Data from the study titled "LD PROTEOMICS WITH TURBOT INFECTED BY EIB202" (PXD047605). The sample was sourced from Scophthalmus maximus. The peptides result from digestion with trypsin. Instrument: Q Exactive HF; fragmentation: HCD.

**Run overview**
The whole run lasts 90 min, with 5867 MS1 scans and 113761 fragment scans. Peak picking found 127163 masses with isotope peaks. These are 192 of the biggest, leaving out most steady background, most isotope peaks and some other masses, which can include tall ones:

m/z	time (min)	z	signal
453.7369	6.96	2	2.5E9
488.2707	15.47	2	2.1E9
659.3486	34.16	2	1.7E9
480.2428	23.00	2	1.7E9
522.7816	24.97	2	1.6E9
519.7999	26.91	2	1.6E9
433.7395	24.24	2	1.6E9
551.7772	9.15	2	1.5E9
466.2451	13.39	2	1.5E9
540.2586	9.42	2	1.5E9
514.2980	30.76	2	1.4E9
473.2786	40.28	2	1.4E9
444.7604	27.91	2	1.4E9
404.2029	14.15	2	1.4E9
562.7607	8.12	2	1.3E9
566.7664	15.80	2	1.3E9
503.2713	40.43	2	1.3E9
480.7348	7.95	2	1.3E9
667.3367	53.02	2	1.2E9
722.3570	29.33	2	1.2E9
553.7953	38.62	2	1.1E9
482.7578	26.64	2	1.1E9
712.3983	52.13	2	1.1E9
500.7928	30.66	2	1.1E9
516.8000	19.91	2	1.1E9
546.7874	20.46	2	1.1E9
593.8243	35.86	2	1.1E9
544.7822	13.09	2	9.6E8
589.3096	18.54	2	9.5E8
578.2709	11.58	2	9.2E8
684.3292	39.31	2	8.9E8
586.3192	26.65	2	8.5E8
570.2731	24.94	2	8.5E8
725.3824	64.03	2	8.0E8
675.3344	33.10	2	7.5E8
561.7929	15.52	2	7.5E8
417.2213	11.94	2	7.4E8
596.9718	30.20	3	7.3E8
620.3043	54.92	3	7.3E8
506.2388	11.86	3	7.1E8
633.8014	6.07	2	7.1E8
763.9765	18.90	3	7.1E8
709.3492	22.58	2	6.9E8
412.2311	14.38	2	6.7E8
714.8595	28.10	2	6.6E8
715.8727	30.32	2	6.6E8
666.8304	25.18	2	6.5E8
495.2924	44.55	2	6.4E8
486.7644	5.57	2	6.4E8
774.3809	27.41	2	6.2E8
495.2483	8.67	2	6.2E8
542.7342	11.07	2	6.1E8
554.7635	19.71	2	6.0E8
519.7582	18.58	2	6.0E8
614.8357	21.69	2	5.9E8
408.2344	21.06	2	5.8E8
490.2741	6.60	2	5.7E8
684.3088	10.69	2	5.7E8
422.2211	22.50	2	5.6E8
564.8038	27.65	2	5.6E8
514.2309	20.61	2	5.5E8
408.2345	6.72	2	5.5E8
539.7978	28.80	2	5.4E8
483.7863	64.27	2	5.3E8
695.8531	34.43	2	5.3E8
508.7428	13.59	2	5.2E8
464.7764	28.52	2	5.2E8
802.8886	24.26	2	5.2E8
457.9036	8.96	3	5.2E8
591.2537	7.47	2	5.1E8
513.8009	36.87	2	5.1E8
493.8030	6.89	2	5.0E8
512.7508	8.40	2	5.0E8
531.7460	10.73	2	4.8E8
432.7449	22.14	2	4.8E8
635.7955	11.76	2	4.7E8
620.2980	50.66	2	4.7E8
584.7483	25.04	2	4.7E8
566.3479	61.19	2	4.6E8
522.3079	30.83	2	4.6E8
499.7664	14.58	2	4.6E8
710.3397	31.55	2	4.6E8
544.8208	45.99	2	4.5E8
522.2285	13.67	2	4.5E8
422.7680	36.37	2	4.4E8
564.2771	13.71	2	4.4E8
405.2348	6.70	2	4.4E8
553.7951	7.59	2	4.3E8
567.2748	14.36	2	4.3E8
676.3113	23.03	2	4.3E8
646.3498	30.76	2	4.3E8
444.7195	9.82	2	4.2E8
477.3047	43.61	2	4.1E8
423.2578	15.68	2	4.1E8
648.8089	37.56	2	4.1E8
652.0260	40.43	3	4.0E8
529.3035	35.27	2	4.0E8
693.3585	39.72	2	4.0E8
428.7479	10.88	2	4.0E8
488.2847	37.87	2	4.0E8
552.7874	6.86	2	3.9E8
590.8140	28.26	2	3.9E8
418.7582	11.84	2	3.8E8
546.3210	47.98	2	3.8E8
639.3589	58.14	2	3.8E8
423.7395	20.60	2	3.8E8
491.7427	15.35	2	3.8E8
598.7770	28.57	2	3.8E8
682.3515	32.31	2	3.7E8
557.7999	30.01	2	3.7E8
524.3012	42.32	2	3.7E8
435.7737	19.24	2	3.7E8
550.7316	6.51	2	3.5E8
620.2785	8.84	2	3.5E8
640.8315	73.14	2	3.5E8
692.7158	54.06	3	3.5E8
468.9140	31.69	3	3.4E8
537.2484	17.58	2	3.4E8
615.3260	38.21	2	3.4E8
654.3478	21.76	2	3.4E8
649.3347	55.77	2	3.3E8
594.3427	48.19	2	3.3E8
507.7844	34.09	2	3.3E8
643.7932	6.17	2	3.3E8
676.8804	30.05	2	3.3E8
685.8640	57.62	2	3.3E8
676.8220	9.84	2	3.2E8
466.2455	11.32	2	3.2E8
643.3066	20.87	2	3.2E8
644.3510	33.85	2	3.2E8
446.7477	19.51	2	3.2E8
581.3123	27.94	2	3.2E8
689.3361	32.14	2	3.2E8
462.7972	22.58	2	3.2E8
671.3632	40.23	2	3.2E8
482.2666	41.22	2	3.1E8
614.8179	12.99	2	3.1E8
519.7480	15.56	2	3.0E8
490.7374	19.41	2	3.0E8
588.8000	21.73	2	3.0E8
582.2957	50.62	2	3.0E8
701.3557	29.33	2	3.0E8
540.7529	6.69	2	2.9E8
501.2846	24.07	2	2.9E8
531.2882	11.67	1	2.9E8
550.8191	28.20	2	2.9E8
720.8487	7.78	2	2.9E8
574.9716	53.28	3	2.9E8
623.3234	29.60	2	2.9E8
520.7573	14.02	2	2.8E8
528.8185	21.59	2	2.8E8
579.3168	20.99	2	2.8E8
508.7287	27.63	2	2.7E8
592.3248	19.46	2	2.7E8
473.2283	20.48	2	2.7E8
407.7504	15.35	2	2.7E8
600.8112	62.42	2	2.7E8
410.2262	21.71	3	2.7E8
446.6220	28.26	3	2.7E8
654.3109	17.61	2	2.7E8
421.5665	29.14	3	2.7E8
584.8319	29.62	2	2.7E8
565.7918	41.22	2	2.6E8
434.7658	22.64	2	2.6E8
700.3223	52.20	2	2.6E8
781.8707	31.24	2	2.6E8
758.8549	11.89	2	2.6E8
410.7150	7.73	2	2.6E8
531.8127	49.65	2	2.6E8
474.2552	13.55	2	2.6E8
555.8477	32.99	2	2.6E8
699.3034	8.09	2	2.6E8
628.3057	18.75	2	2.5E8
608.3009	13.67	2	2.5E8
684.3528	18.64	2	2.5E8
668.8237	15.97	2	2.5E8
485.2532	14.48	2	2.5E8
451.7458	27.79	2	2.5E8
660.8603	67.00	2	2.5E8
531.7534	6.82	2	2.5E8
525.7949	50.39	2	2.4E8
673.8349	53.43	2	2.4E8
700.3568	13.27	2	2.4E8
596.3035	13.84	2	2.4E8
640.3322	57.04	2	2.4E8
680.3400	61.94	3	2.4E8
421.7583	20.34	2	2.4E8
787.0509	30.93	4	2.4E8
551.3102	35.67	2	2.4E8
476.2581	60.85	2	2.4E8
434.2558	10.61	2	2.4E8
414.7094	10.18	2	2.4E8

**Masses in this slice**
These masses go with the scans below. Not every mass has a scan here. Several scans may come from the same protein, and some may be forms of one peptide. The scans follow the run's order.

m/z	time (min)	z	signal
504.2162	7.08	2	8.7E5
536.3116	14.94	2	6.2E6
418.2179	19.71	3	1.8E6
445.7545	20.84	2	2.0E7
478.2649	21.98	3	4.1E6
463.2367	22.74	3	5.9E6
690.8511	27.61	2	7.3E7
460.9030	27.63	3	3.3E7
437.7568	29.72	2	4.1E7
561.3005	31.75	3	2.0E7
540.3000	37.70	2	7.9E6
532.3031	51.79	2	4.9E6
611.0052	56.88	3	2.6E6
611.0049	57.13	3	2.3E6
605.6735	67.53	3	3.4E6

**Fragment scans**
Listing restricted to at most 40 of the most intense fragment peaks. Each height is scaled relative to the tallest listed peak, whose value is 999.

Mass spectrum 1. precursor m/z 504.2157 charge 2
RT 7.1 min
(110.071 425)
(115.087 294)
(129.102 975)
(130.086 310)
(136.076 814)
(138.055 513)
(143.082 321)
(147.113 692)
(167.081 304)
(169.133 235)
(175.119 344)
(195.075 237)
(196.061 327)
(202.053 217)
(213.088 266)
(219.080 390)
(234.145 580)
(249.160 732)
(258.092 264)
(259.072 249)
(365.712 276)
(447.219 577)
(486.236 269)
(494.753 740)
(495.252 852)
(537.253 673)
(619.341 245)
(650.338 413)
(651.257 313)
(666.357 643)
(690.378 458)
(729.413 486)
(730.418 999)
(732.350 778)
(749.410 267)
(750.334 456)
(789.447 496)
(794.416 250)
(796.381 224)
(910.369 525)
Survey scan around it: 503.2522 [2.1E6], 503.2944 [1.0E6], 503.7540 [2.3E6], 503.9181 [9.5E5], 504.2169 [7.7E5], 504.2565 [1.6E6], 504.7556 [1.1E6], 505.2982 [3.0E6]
Assignment: PC(cam)VC(cam)MQGR
How sure: moderate
Source protein: Purine nucleoside phosphorylase (LOC118310465, A0A8D3ABK5), if the peptide is right
Fragment annotation:
y1: 175.12
b2: 258.09
y5: 651.26
y6: 750.33
y7: 910.37

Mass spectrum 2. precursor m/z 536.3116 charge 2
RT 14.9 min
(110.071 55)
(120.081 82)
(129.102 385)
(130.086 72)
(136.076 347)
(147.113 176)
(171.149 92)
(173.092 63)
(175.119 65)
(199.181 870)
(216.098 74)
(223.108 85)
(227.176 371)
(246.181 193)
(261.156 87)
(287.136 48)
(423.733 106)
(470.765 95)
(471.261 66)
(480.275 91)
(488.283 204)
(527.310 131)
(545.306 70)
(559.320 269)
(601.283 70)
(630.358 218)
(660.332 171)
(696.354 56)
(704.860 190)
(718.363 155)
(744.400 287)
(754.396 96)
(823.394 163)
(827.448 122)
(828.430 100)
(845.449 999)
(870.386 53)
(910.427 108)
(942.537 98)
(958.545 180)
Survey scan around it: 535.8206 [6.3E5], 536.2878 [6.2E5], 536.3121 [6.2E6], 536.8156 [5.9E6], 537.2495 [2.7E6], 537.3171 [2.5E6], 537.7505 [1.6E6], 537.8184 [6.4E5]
Assignment: ILTNAAGGLNK
How sure: very high
Source protein: Purine nucleoside phosphorylase (LOC118310465, A0A8D3ABK5)
Fragment annotation:
y1-H2O: 129.10
y1-NH3: 130.09
y1: 147.11
a2: 199.18
int(TN): 216.10
b2: 227.18
y2: 261.16
int(TNA): 287.14
y10-H2O^2: 470.77
y5-NH3: 471.26
y5: 488.28
precursor-H2O^2: 527.31
y6: 559.32
y7: 630.36
y8: 744.40
y9-NH3: 828.43
y9: 845.45

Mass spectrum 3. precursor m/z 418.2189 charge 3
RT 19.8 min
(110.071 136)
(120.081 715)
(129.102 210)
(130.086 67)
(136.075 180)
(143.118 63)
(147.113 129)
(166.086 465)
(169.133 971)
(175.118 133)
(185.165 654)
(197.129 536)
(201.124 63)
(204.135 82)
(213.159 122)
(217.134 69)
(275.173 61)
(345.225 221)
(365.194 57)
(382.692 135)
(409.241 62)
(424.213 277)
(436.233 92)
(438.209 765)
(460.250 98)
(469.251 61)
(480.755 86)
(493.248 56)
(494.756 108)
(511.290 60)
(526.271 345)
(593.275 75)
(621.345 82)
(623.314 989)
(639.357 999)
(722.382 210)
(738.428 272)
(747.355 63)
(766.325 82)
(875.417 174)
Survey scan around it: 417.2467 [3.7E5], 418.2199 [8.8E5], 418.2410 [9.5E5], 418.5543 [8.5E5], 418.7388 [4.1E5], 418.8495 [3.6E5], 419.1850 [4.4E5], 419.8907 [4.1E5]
Assignment: STVHGHAGQLVF
How sure: moderate
Source protein: Purine nucleoside phosphorylase (LOC118310465, A0A8D3ABK5), if the peptide is right
Fragment annotation:
imm(H): 110.07
imm(F): 120.08
y1: 166.09
b9^2: 438.21
b10^2: 494.76
b8: 747.36
b9: 875.42

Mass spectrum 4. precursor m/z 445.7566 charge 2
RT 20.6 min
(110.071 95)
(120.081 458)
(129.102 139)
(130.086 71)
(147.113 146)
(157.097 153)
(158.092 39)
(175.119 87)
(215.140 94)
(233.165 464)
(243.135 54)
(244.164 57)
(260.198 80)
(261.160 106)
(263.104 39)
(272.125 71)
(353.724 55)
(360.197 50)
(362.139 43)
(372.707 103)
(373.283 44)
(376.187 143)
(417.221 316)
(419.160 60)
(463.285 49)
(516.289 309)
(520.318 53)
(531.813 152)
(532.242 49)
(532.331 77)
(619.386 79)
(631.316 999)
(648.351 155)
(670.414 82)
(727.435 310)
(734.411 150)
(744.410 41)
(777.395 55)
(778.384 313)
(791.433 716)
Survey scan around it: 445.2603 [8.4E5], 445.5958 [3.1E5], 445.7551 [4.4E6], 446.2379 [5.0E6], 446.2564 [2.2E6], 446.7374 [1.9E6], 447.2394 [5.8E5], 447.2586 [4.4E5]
Assignment: VGDVM(ox)IIK
How sure: very high
Source protein: Purine nucleoside phosphorylase (LOC118310465, A0A8D3ABK5)
Fragment annotation:
a2: 129.10
y1-NH3: 130.09
y1: 147.11
b2: 157.10
y2: 260.20
b3: 272.13
int(VM(ox)I): 360.20
int(DVM(ox)): 362.14
y3: 373.28
int(GDVM(ox)): 419.16
y4: 520.32
y5: 619.39
b6: 631.32
y6-CH4SO: 670.41
y7-CH4SO: 727.44
y6: 734.41
y7: 791.43

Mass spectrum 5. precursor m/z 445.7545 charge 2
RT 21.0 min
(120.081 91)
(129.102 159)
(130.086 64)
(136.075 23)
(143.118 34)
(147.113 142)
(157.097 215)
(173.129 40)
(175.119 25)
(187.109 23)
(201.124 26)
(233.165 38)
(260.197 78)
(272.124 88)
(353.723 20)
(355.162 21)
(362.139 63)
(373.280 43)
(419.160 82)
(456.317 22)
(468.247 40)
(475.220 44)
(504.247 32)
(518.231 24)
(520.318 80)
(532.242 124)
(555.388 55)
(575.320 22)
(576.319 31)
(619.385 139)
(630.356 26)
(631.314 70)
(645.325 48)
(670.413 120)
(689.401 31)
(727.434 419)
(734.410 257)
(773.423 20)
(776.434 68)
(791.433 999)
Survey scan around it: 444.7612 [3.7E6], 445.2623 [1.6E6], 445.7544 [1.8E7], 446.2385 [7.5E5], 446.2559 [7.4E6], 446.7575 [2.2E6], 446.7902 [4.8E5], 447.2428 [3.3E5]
The same precursor as scan 4 and at about the same time. The peaks in common include scan 4's b6, y1, y2, y3, y4, y5, y6 and y7.
Assignment: VGDVM(ox)IIK
How sure: very high
Source protein: Purine nucleoside phosphorylase (LOC118310465, A0A8D3ABK5)
Fragment annotation:
a2: 129.10
y1-NH3: 130.09
y1: 147.11
b2: 157.10
y2: 260.20
b3: 272.12
int(DVM(ox)): 362.14
y3: 373.28
int(GDVM(ox)): 419.16
y4-CH4SO: 456.32
int(DVM(ox)I): 475.22
b5: 518.23
y4: 520.32
y5-CH4SO: 555.39
y5: 619.39
b6: 631.31
y6-CH4SO: 670.41
y7-CH4SO: 727.43
y6: 734.41
y7-H2O: 773.42
y7: 791.43

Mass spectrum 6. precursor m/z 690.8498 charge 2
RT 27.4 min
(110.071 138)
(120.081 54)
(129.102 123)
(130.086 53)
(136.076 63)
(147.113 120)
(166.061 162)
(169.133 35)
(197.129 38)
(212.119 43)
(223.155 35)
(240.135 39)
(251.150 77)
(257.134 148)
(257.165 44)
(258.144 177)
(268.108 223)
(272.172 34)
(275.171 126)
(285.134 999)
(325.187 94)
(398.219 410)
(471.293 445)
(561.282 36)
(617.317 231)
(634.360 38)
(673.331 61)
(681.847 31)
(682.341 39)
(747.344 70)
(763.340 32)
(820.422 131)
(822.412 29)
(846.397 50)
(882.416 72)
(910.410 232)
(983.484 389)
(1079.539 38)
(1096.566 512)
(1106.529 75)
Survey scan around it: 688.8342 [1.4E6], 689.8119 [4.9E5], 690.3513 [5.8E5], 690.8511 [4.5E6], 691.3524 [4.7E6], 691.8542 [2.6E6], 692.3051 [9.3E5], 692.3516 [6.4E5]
Assignment: FHLYEGYPVQK
How sure: very high
Source protein: Purine nucleoside phosphorylase (LOC118310465, A0A8D3ABK5)
Fragment annotation:
imm(H): 110.07
imm(F): 120.08
y1-H2O: 129.10
y1-NH3: 130.09
imm(Y): 136.08
y1: 147.11
int(PV-CO): 169.13
int(PV): 197.13
int(HL-CO): 223.16
int(HL): 251.15
y2-NH3: 258.14
y2: 275.17
b2: 285.13
int(PVQ): 325.19
b3: 398.22
y4: 471.29
b4: 561.28
y10^2: 617.32
y5: 634.36
precursor-H2O^2: 681.85
precursor-NH3^2: 682.34
b6: 747.34
y7: 820.42
a7: 882.42
b7: 910.41
y8: 983.48
y9-NH3: 1079.54
y9: 1096.57
b9: 1106.53

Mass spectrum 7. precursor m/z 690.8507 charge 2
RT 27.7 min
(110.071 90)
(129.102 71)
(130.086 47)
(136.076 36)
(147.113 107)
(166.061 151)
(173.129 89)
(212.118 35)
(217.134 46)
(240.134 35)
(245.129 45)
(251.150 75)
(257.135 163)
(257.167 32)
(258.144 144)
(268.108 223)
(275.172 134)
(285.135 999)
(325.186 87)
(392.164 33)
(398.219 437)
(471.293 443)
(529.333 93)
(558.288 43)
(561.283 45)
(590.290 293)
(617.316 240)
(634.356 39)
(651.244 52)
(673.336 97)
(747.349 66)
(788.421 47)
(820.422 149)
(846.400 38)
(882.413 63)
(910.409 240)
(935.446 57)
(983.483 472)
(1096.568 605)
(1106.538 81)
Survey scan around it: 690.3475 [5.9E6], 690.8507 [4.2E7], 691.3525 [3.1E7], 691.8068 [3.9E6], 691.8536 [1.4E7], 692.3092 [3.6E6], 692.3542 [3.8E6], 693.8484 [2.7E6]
The same precursor as scan 6 and at about the same time. Shared peaks include scan 6's y1, y2, y4, y5, y7, y8, y9 and y10^2.
Assignment: FHLYEGYPVQK
How sure: very high
Source protein: Purine nucleoside phosphorylase (LOC118310465, A0A8D3ABK5)
Fragment annotation:
imm(H): 110.07
y1-H2O: 129.10
y1-NH3: 130.09
imm(Y): 136.08
y1: 147.11
int(HL): 251.15
y2-NH3: 258.14
y2: 275.17
b2: 285.14
int(PVQ): 325.19
b3: 398.22
y4: 471.29
b4: 561.28
y10^2: 617.32
y5: 634.36
b6: 747.35
y7: 820.42
a7: 882.41
b7: 910.41
y8: 983.48
y9: 1096.57
b9: 1106.54

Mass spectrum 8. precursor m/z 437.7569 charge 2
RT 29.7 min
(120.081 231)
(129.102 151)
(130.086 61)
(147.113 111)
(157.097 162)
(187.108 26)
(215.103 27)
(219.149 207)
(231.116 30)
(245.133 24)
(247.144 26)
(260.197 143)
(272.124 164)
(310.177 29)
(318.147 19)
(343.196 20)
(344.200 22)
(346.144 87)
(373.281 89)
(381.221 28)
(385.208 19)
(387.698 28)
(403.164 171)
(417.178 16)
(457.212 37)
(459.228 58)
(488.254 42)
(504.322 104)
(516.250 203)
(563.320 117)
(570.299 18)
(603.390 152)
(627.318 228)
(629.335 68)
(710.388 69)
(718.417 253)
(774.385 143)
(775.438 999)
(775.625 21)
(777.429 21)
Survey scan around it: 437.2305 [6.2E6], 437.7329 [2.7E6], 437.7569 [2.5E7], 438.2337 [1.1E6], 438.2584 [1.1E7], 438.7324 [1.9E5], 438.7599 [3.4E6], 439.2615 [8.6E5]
Relative to scan 5, this peptide measures about 16.00 Da lighter. Recurring here: that scan's b2, b3, y1, y2 and y3. Moved by the same mass: scan 5's y4 to 504.32, y5 to 603.39, y6 to 718.42, y7 to 775.44.
Assignment: VGDVMIIK
How sure: very high
Source protein: Purine nucleoside phosphorylase (LOC118310465, A0A8D3ABK5)
Fragment annotation:
a2: 129.10
y1-NH3: 130.09
y1: 147.11
b2: 157.10
int(DV-CO): 187.11
int(DV): 215.10
int(VM): 231.12
int(MI): 245.13
y2: 260.20
b3: 272.12
int(VMI): 344.20
int(DVM): 346.14
y3: 373.28
int(GDVM): 403.16
int(DVMI): 459.23
y4: 504.32
y5: 603.39
b7-H2O: 710.39
y6: 718.42
y7: 775.44
Looks chimeric with: VFGLM(ox)YK, 2+, precursor 437.23. Ions: b2 247.14, y2 310.18, y3 457.21, y4 570.30, y5 627.32, y6 774.39

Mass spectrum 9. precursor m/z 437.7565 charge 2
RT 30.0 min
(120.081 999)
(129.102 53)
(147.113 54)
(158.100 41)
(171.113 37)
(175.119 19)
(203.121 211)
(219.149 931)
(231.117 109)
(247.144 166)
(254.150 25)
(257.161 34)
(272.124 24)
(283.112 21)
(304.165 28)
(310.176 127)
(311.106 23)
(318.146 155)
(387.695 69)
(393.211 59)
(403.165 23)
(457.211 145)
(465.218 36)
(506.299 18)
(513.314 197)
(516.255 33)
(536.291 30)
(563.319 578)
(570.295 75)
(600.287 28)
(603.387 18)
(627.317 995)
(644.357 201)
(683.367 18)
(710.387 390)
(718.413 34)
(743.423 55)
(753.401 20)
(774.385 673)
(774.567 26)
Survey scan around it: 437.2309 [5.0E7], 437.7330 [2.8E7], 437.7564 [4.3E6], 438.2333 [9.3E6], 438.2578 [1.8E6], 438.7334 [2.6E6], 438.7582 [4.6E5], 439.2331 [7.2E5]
The same precursor as scan 8 and at about the same time. The peaks in common include scan 8's b3, y1, y5 and y6.
Assignment: VGDVMIIK
How sure: high
Source protein: Purine nucleoside phosphorylase (LOC118310465, A0A8D3ABK5)
Fragment annotation:
a2: 129.10
y1: 147.11
b3: 272.12
y5: 603.39
b7-H2O: 710.39
y6: 718.41
Looks chimeric with: VFGLM(ox)YK, 2+, precursor 437.23. Ions: b2 247.14, b3 304.17, y2 310.18, y3 457.21, y4 570.30, y5 627.32, y6 774.39

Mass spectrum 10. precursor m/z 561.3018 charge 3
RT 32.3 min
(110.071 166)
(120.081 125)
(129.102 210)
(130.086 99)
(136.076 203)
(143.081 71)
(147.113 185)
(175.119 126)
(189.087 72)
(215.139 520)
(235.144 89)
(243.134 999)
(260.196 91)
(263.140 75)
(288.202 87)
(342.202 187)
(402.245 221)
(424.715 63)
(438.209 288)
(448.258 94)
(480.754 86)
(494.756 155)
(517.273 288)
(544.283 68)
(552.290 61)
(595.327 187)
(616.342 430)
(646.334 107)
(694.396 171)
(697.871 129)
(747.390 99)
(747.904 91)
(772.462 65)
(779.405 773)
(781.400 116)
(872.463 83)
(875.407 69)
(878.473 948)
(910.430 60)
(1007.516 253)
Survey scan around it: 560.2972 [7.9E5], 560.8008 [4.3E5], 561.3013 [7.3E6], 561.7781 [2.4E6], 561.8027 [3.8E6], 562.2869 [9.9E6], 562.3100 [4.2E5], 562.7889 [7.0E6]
Assignment: STVHGHAGQLVFGMLK
How sure: very high
Source protein: Purine nucleoside phosphorylase (LOC118310465, A0A8D3ABK5)
Fragment annotation:
imm(H): 110.07
imm(F): 120.08
y1-H2O: 129.10
y1-NH3: 130.09
y1: 147.11
b2: 189.09
y2: 260.20
b9^2: 438.21
y4: 448.26
b10^2: 494.76
b11^2: 544.28
y5: 595.33
b13^2: 646.33
y6: 694.40
y13^2: 697.87
b9: 875.41
Looks chimeric with: IEVYVDGGIR, 2+, precursor 560.80. Ions: y1 175.12, b2 243.13, y2 288.20, b3 342.20, y4 402.25, y5 517.27, y6 616.34, y7 779.41, y8 878.47, y9 1007.52

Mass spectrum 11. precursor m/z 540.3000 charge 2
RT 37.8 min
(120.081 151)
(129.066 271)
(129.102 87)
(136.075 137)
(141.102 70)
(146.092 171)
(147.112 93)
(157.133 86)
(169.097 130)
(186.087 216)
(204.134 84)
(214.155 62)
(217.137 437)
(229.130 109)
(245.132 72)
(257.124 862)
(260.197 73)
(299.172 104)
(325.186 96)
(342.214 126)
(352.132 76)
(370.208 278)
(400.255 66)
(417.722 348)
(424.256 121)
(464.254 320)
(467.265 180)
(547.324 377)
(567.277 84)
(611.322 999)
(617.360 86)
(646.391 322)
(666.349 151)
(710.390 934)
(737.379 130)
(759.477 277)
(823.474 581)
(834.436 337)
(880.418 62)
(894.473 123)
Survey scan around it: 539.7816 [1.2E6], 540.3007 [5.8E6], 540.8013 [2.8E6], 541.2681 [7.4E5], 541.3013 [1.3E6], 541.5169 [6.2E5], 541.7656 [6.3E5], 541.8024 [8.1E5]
Assignment: AGQLVFGM(ox)LK
How sure: very high
Source protein: Purine nucleoside phosphorylase (LOC118310465, A0A8D3ABK5)
Fragment annotation:
imm(F): 120.08
b2: 129.07
y1-H2O: 129.10
y1: 147.11
int(GQ): 186.09
a3: 229.13
b3: 257.12
y2: 260.20
int(GQL): 299.17
a4: 342.21
int(FGM(ox)): 352.13
b4: 370.21
y4-CH4SO: 400.26
y4: 464.25
y5-CH4SO: 547.32
y5: 611.32
y6-CH4SO: 646.39
y6: 710.39
y7-CH4SO: 759.48
y7: 823.47

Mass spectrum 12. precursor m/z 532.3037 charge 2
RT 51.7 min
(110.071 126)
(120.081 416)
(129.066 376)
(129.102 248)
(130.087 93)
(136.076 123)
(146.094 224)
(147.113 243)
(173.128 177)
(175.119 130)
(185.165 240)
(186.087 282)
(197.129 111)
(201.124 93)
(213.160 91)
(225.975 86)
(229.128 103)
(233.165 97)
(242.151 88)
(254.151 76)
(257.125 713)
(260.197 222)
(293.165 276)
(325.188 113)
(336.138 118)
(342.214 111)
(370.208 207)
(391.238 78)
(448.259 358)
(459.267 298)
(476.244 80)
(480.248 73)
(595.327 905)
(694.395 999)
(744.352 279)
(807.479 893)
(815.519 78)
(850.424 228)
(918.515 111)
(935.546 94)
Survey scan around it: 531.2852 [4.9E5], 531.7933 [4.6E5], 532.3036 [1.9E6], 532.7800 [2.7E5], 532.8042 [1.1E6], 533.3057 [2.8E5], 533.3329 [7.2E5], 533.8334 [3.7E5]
Compared with scan 11, this peptide measures about 15.99 Da lighter. The peaks in common include that scan's b2, b3, b4, y1 and y2. Moved by the same mass: that scan's y4 to 448.26, y5 to 595.33, y6 to 694.40, y7 to 807.48.
Assignment: AGQLVFGMLK
How sure: very high
Source protein: Purine nucleoside phosphorylase (LOC118310465, A0A8D3ABK5)
Fragment annotation:
imm(F): 120.08
b2: 129.07
y1-H2O: 129.10
y1-NH3: 130.09
y1: 147.11
int(LV-CO): 185.17
int(GQ): 186.09
int(LV): 213.16
a3: 229.13
int(QL): 242.15
b3: 257.13
y2: 260.20
int(FGM): 336.14
a4: 342.21
b4: 370.21
y3: 391.24
y4: 448.26
y5: 595.33
y6: 694.40
y7: 807.48
y8-NH3: 918.52
y8: 935.55

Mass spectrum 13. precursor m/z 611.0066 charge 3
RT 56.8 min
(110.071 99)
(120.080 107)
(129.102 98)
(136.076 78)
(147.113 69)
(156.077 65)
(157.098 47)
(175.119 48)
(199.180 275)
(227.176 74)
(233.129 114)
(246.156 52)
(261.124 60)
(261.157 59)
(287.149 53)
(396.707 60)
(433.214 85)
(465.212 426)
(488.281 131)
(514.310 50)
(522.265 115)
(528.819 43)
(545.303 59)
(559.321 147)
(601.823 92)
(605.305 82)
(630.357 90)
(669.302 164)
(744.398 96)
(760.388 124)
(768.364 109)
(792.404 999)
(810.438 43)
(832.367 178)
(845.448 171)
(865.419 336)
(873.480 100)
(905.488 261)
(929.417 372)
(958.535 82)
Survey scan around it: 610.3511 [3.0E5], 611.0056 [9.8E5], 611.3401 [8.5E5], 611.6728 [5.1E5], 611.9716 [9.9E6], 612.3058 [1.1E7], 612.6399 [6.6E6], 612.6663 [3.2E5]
Against scan 2, the neutral mass is about 759.39 Da heavier. The peaks in common include scan 2's b2, y1, y2, y5, y6, y7, y8 and y9.
Assignment: LIGVETM(ox)ILTNAAGGLNK
How sure: very high
Source protein: Purine nucleoside phosphorylase (LOC118310465, A0A8D3ABK5)
Fragment annotation:
y1-H2O: 129.10
y1: 147.11
a2: 199.18
b2: 227.18
y2: 261.16
y5: 488.28
y6: 559.32
y7: 630.36
y8: 744.40
b7: 760.39
y9: 845.45
b8: 873.48
y10: 958.54
Looks chimeric with: FRPLYDIPYM(ox)FEAR, 3+, precursor 611.97. Ions: y1 175.12, y2 246.16, b4 514.31, y4 522.27, y5 669.30, b6 792.40, y6 832.37, b7 905.49, y7 929.42

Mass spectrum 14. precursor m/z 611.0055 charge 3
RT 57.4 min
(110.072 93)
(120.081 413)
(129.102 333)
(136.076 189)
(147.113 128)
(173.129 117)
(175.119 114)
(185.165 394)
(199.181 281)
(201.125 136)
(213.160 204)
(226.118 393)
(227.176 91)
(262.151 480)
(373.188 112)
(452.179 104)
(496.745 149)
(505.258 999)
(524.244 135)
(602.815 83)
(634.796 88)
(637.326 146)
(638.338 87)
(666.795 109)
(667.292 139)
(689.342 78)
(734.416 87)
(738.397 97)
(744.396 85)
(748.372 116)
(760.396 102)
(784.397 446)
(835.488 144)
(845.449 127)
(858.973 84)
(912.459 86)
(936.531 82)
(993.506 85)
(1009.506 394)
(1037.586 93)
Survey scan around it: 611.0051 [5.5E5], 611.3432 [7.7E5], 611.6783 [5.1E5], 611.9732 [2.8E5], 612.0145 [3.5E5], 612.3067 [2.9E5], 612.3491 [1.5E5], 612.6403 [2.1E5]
Same precursor as scan 13. Recurring here: that scan's b2, b7, y1, y8 and y9.
Assignment: LIGVETM(ox)ILTNAAGGLNK
How sure: high
Source protein: Purine nucleoside phosphorylase (LOC118310465, A0A8D3ABK5)
Fragment annotation:
y1-H2O: 129.10
y1: 147.11
a2: 199.18
b2: 227.18
y8: 744.40
b7: 760.40
y9: 845.45

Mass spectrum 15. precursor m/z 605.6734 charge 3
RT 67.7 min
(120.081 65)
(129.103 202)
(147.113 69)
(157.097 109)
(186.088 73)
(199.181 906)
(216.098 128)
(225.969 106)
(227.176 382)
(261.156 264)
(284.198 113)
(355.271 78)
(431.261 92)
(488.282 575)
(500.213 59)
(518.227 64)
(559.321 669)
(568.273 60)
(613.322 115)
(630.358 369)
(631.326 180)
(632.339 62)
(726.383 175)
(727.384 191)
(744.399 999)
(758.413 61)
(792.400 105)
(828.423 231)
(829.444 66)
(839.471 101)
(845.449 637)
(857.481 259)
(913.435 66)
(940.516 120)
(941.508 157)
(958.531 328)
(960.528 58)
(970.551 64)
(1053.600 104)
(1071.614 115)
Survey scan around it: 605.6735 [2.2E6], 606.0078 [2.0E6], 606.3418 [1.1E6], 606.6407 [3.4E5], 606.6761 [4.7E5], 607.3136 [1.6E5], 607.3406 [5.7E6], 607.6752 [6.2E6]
Relative to scan 14, this peptide measures about 16.00 Da lighter. Shared peaks include that scan's b2, y1 and y9. Shifted by that mass: scan 14's b7 to 744.40.
Assignment: LIGVETMILTNAAGGLNK
How sure: very high
Source protein: Purine nucleoside phosphorylase (LOC118310465, A0A8D3ABK5)
Fragment annotation:
y1-H2O: 129.10
y1: 147.11
int(GV): 157.10
int(NA): 186.09
a2: 199.18
int(TN): 216.10
b2: 227.18
y2: 261.16
b3: 284.20
y4: 431.26
y5: 488.28
y6: 559.32
y7: 630.36
b7-H2O: 726.38
b7: 744.40
y9-NH3: 828.42
b8-H2O: 839.47
y9: 845.45
b8: 857.48
y10-H2O: 940.52
y10-NH3: 941.51
y10: 958.53
b10-H2O: 1053.60
b10: 1071.61

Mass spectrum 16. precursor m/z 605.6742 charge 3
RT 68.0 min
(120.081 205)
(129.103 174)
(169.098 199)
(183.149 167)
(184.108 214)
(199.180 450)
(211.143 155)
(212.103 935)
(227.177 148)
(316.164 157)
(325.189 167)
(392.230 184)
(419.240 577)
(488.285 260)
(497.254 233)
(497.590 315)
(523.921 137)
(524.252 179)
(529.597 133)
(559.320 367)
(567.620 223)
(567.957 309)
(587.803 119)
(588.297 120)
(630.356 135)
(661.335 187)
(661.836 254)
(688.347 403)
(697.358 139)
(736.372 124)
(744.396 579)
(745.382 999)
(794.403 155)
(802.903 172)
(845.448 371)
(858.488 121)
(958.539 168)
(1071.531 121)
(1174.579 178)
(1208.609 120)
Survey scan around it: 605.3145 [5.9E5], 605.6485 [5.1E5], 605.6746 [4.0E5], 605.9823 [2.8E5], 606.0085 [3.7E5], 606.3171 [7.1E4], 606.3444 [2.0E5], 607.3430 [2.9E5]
The same precursor as scan 15 and at about the same time. Shared peaks include that scan's b2, b7, y5, y6, y7, y9 and y10.
Assignment: LIGVETMILTNAAGGLNK
How sure: high
Source protein: Purine nucleoside phosphorylase (LOC118310465, A0A8D3ABK5)
Fragment annotation:
y1-H2O: 129.10
a2: 199.18
b2: 227.18
y5: 488.29
y6: 559.32
y7: 630.36
b7: 744.40
y9: 845.45
y10: 958.54

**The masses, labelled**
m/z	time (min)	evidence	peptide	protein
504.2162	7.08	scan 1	PC(cam)VC(cam)MQGR (uncertain)	Purine nucleoside phosphorylase (A0A8D3ABK5), if the peptide is right
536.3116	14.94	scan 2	ILTNAAGGLNK	Purine nucleoside phosphorylase (A0A8D3ABK5)
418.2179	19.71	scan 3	STVHGHAGQLVF (uncertain)	Purine nucleoside phosphorylase (A0A8D3ABK5), if the peptide is right
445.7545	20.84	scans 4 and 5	VGDVM(ox)IIK	Purine nucleoside phosphorylase (A0A8D3ABK5)
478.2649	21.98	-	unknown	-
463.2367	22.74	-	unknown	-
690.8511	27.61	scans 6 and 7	FHLYEGYPVQK	Purine nucleoside phosphorylase (A0A8D3ABK5)
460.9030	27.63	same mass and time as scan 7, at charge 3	FHLYEGYPVQK	Purine nucleoside phosphorylase (A0A8D3ABK5)
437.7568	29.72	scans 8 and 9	VGDVMIIK	Purine nucleoside phosphorylase (A0A8D3ABK5)
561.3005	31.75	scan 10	STVHGHAGQLVFGMLK	Purine nucleoside phosphorylase (A0A8D3ABK5)
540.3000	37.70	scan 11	AGQLVFGM(ox)LK	Purine nucleoside phosphorylase (A0A8D3ABK5)
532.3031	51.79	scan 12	AGQLVFGMLK	Purine nucleoside phosphorylase (A0A8D3ABK5)
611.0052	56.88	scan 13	LIGVETM(ox)ILTNAAGGLNK	Purine nucleoside phosphorylase (A0A8D3ABK5)
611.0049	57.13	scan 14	LIGVETM(ox)ILTNAAGGLNK	Purine nucleoside phosphorylase (A0A8D3ABK5)
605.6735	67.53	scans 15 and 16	LIGVETMILTNAAGGLNK	Purine nucleoside phosphorylase (A0A8D3ABK5)

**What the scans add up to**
- Scans 2, 4, 5, 6, 7, 8, 9, 10, 11, 12, 13, 14, 15 and 16: 6 peptides of Purine nucleoside phosphorylase (LOC118310465, A0A8D3ABK5). These scans cover residues 62-77, 88-98, 108-125 and 129-136 of its 291 residues. Scans 1 and 3 may belong here too.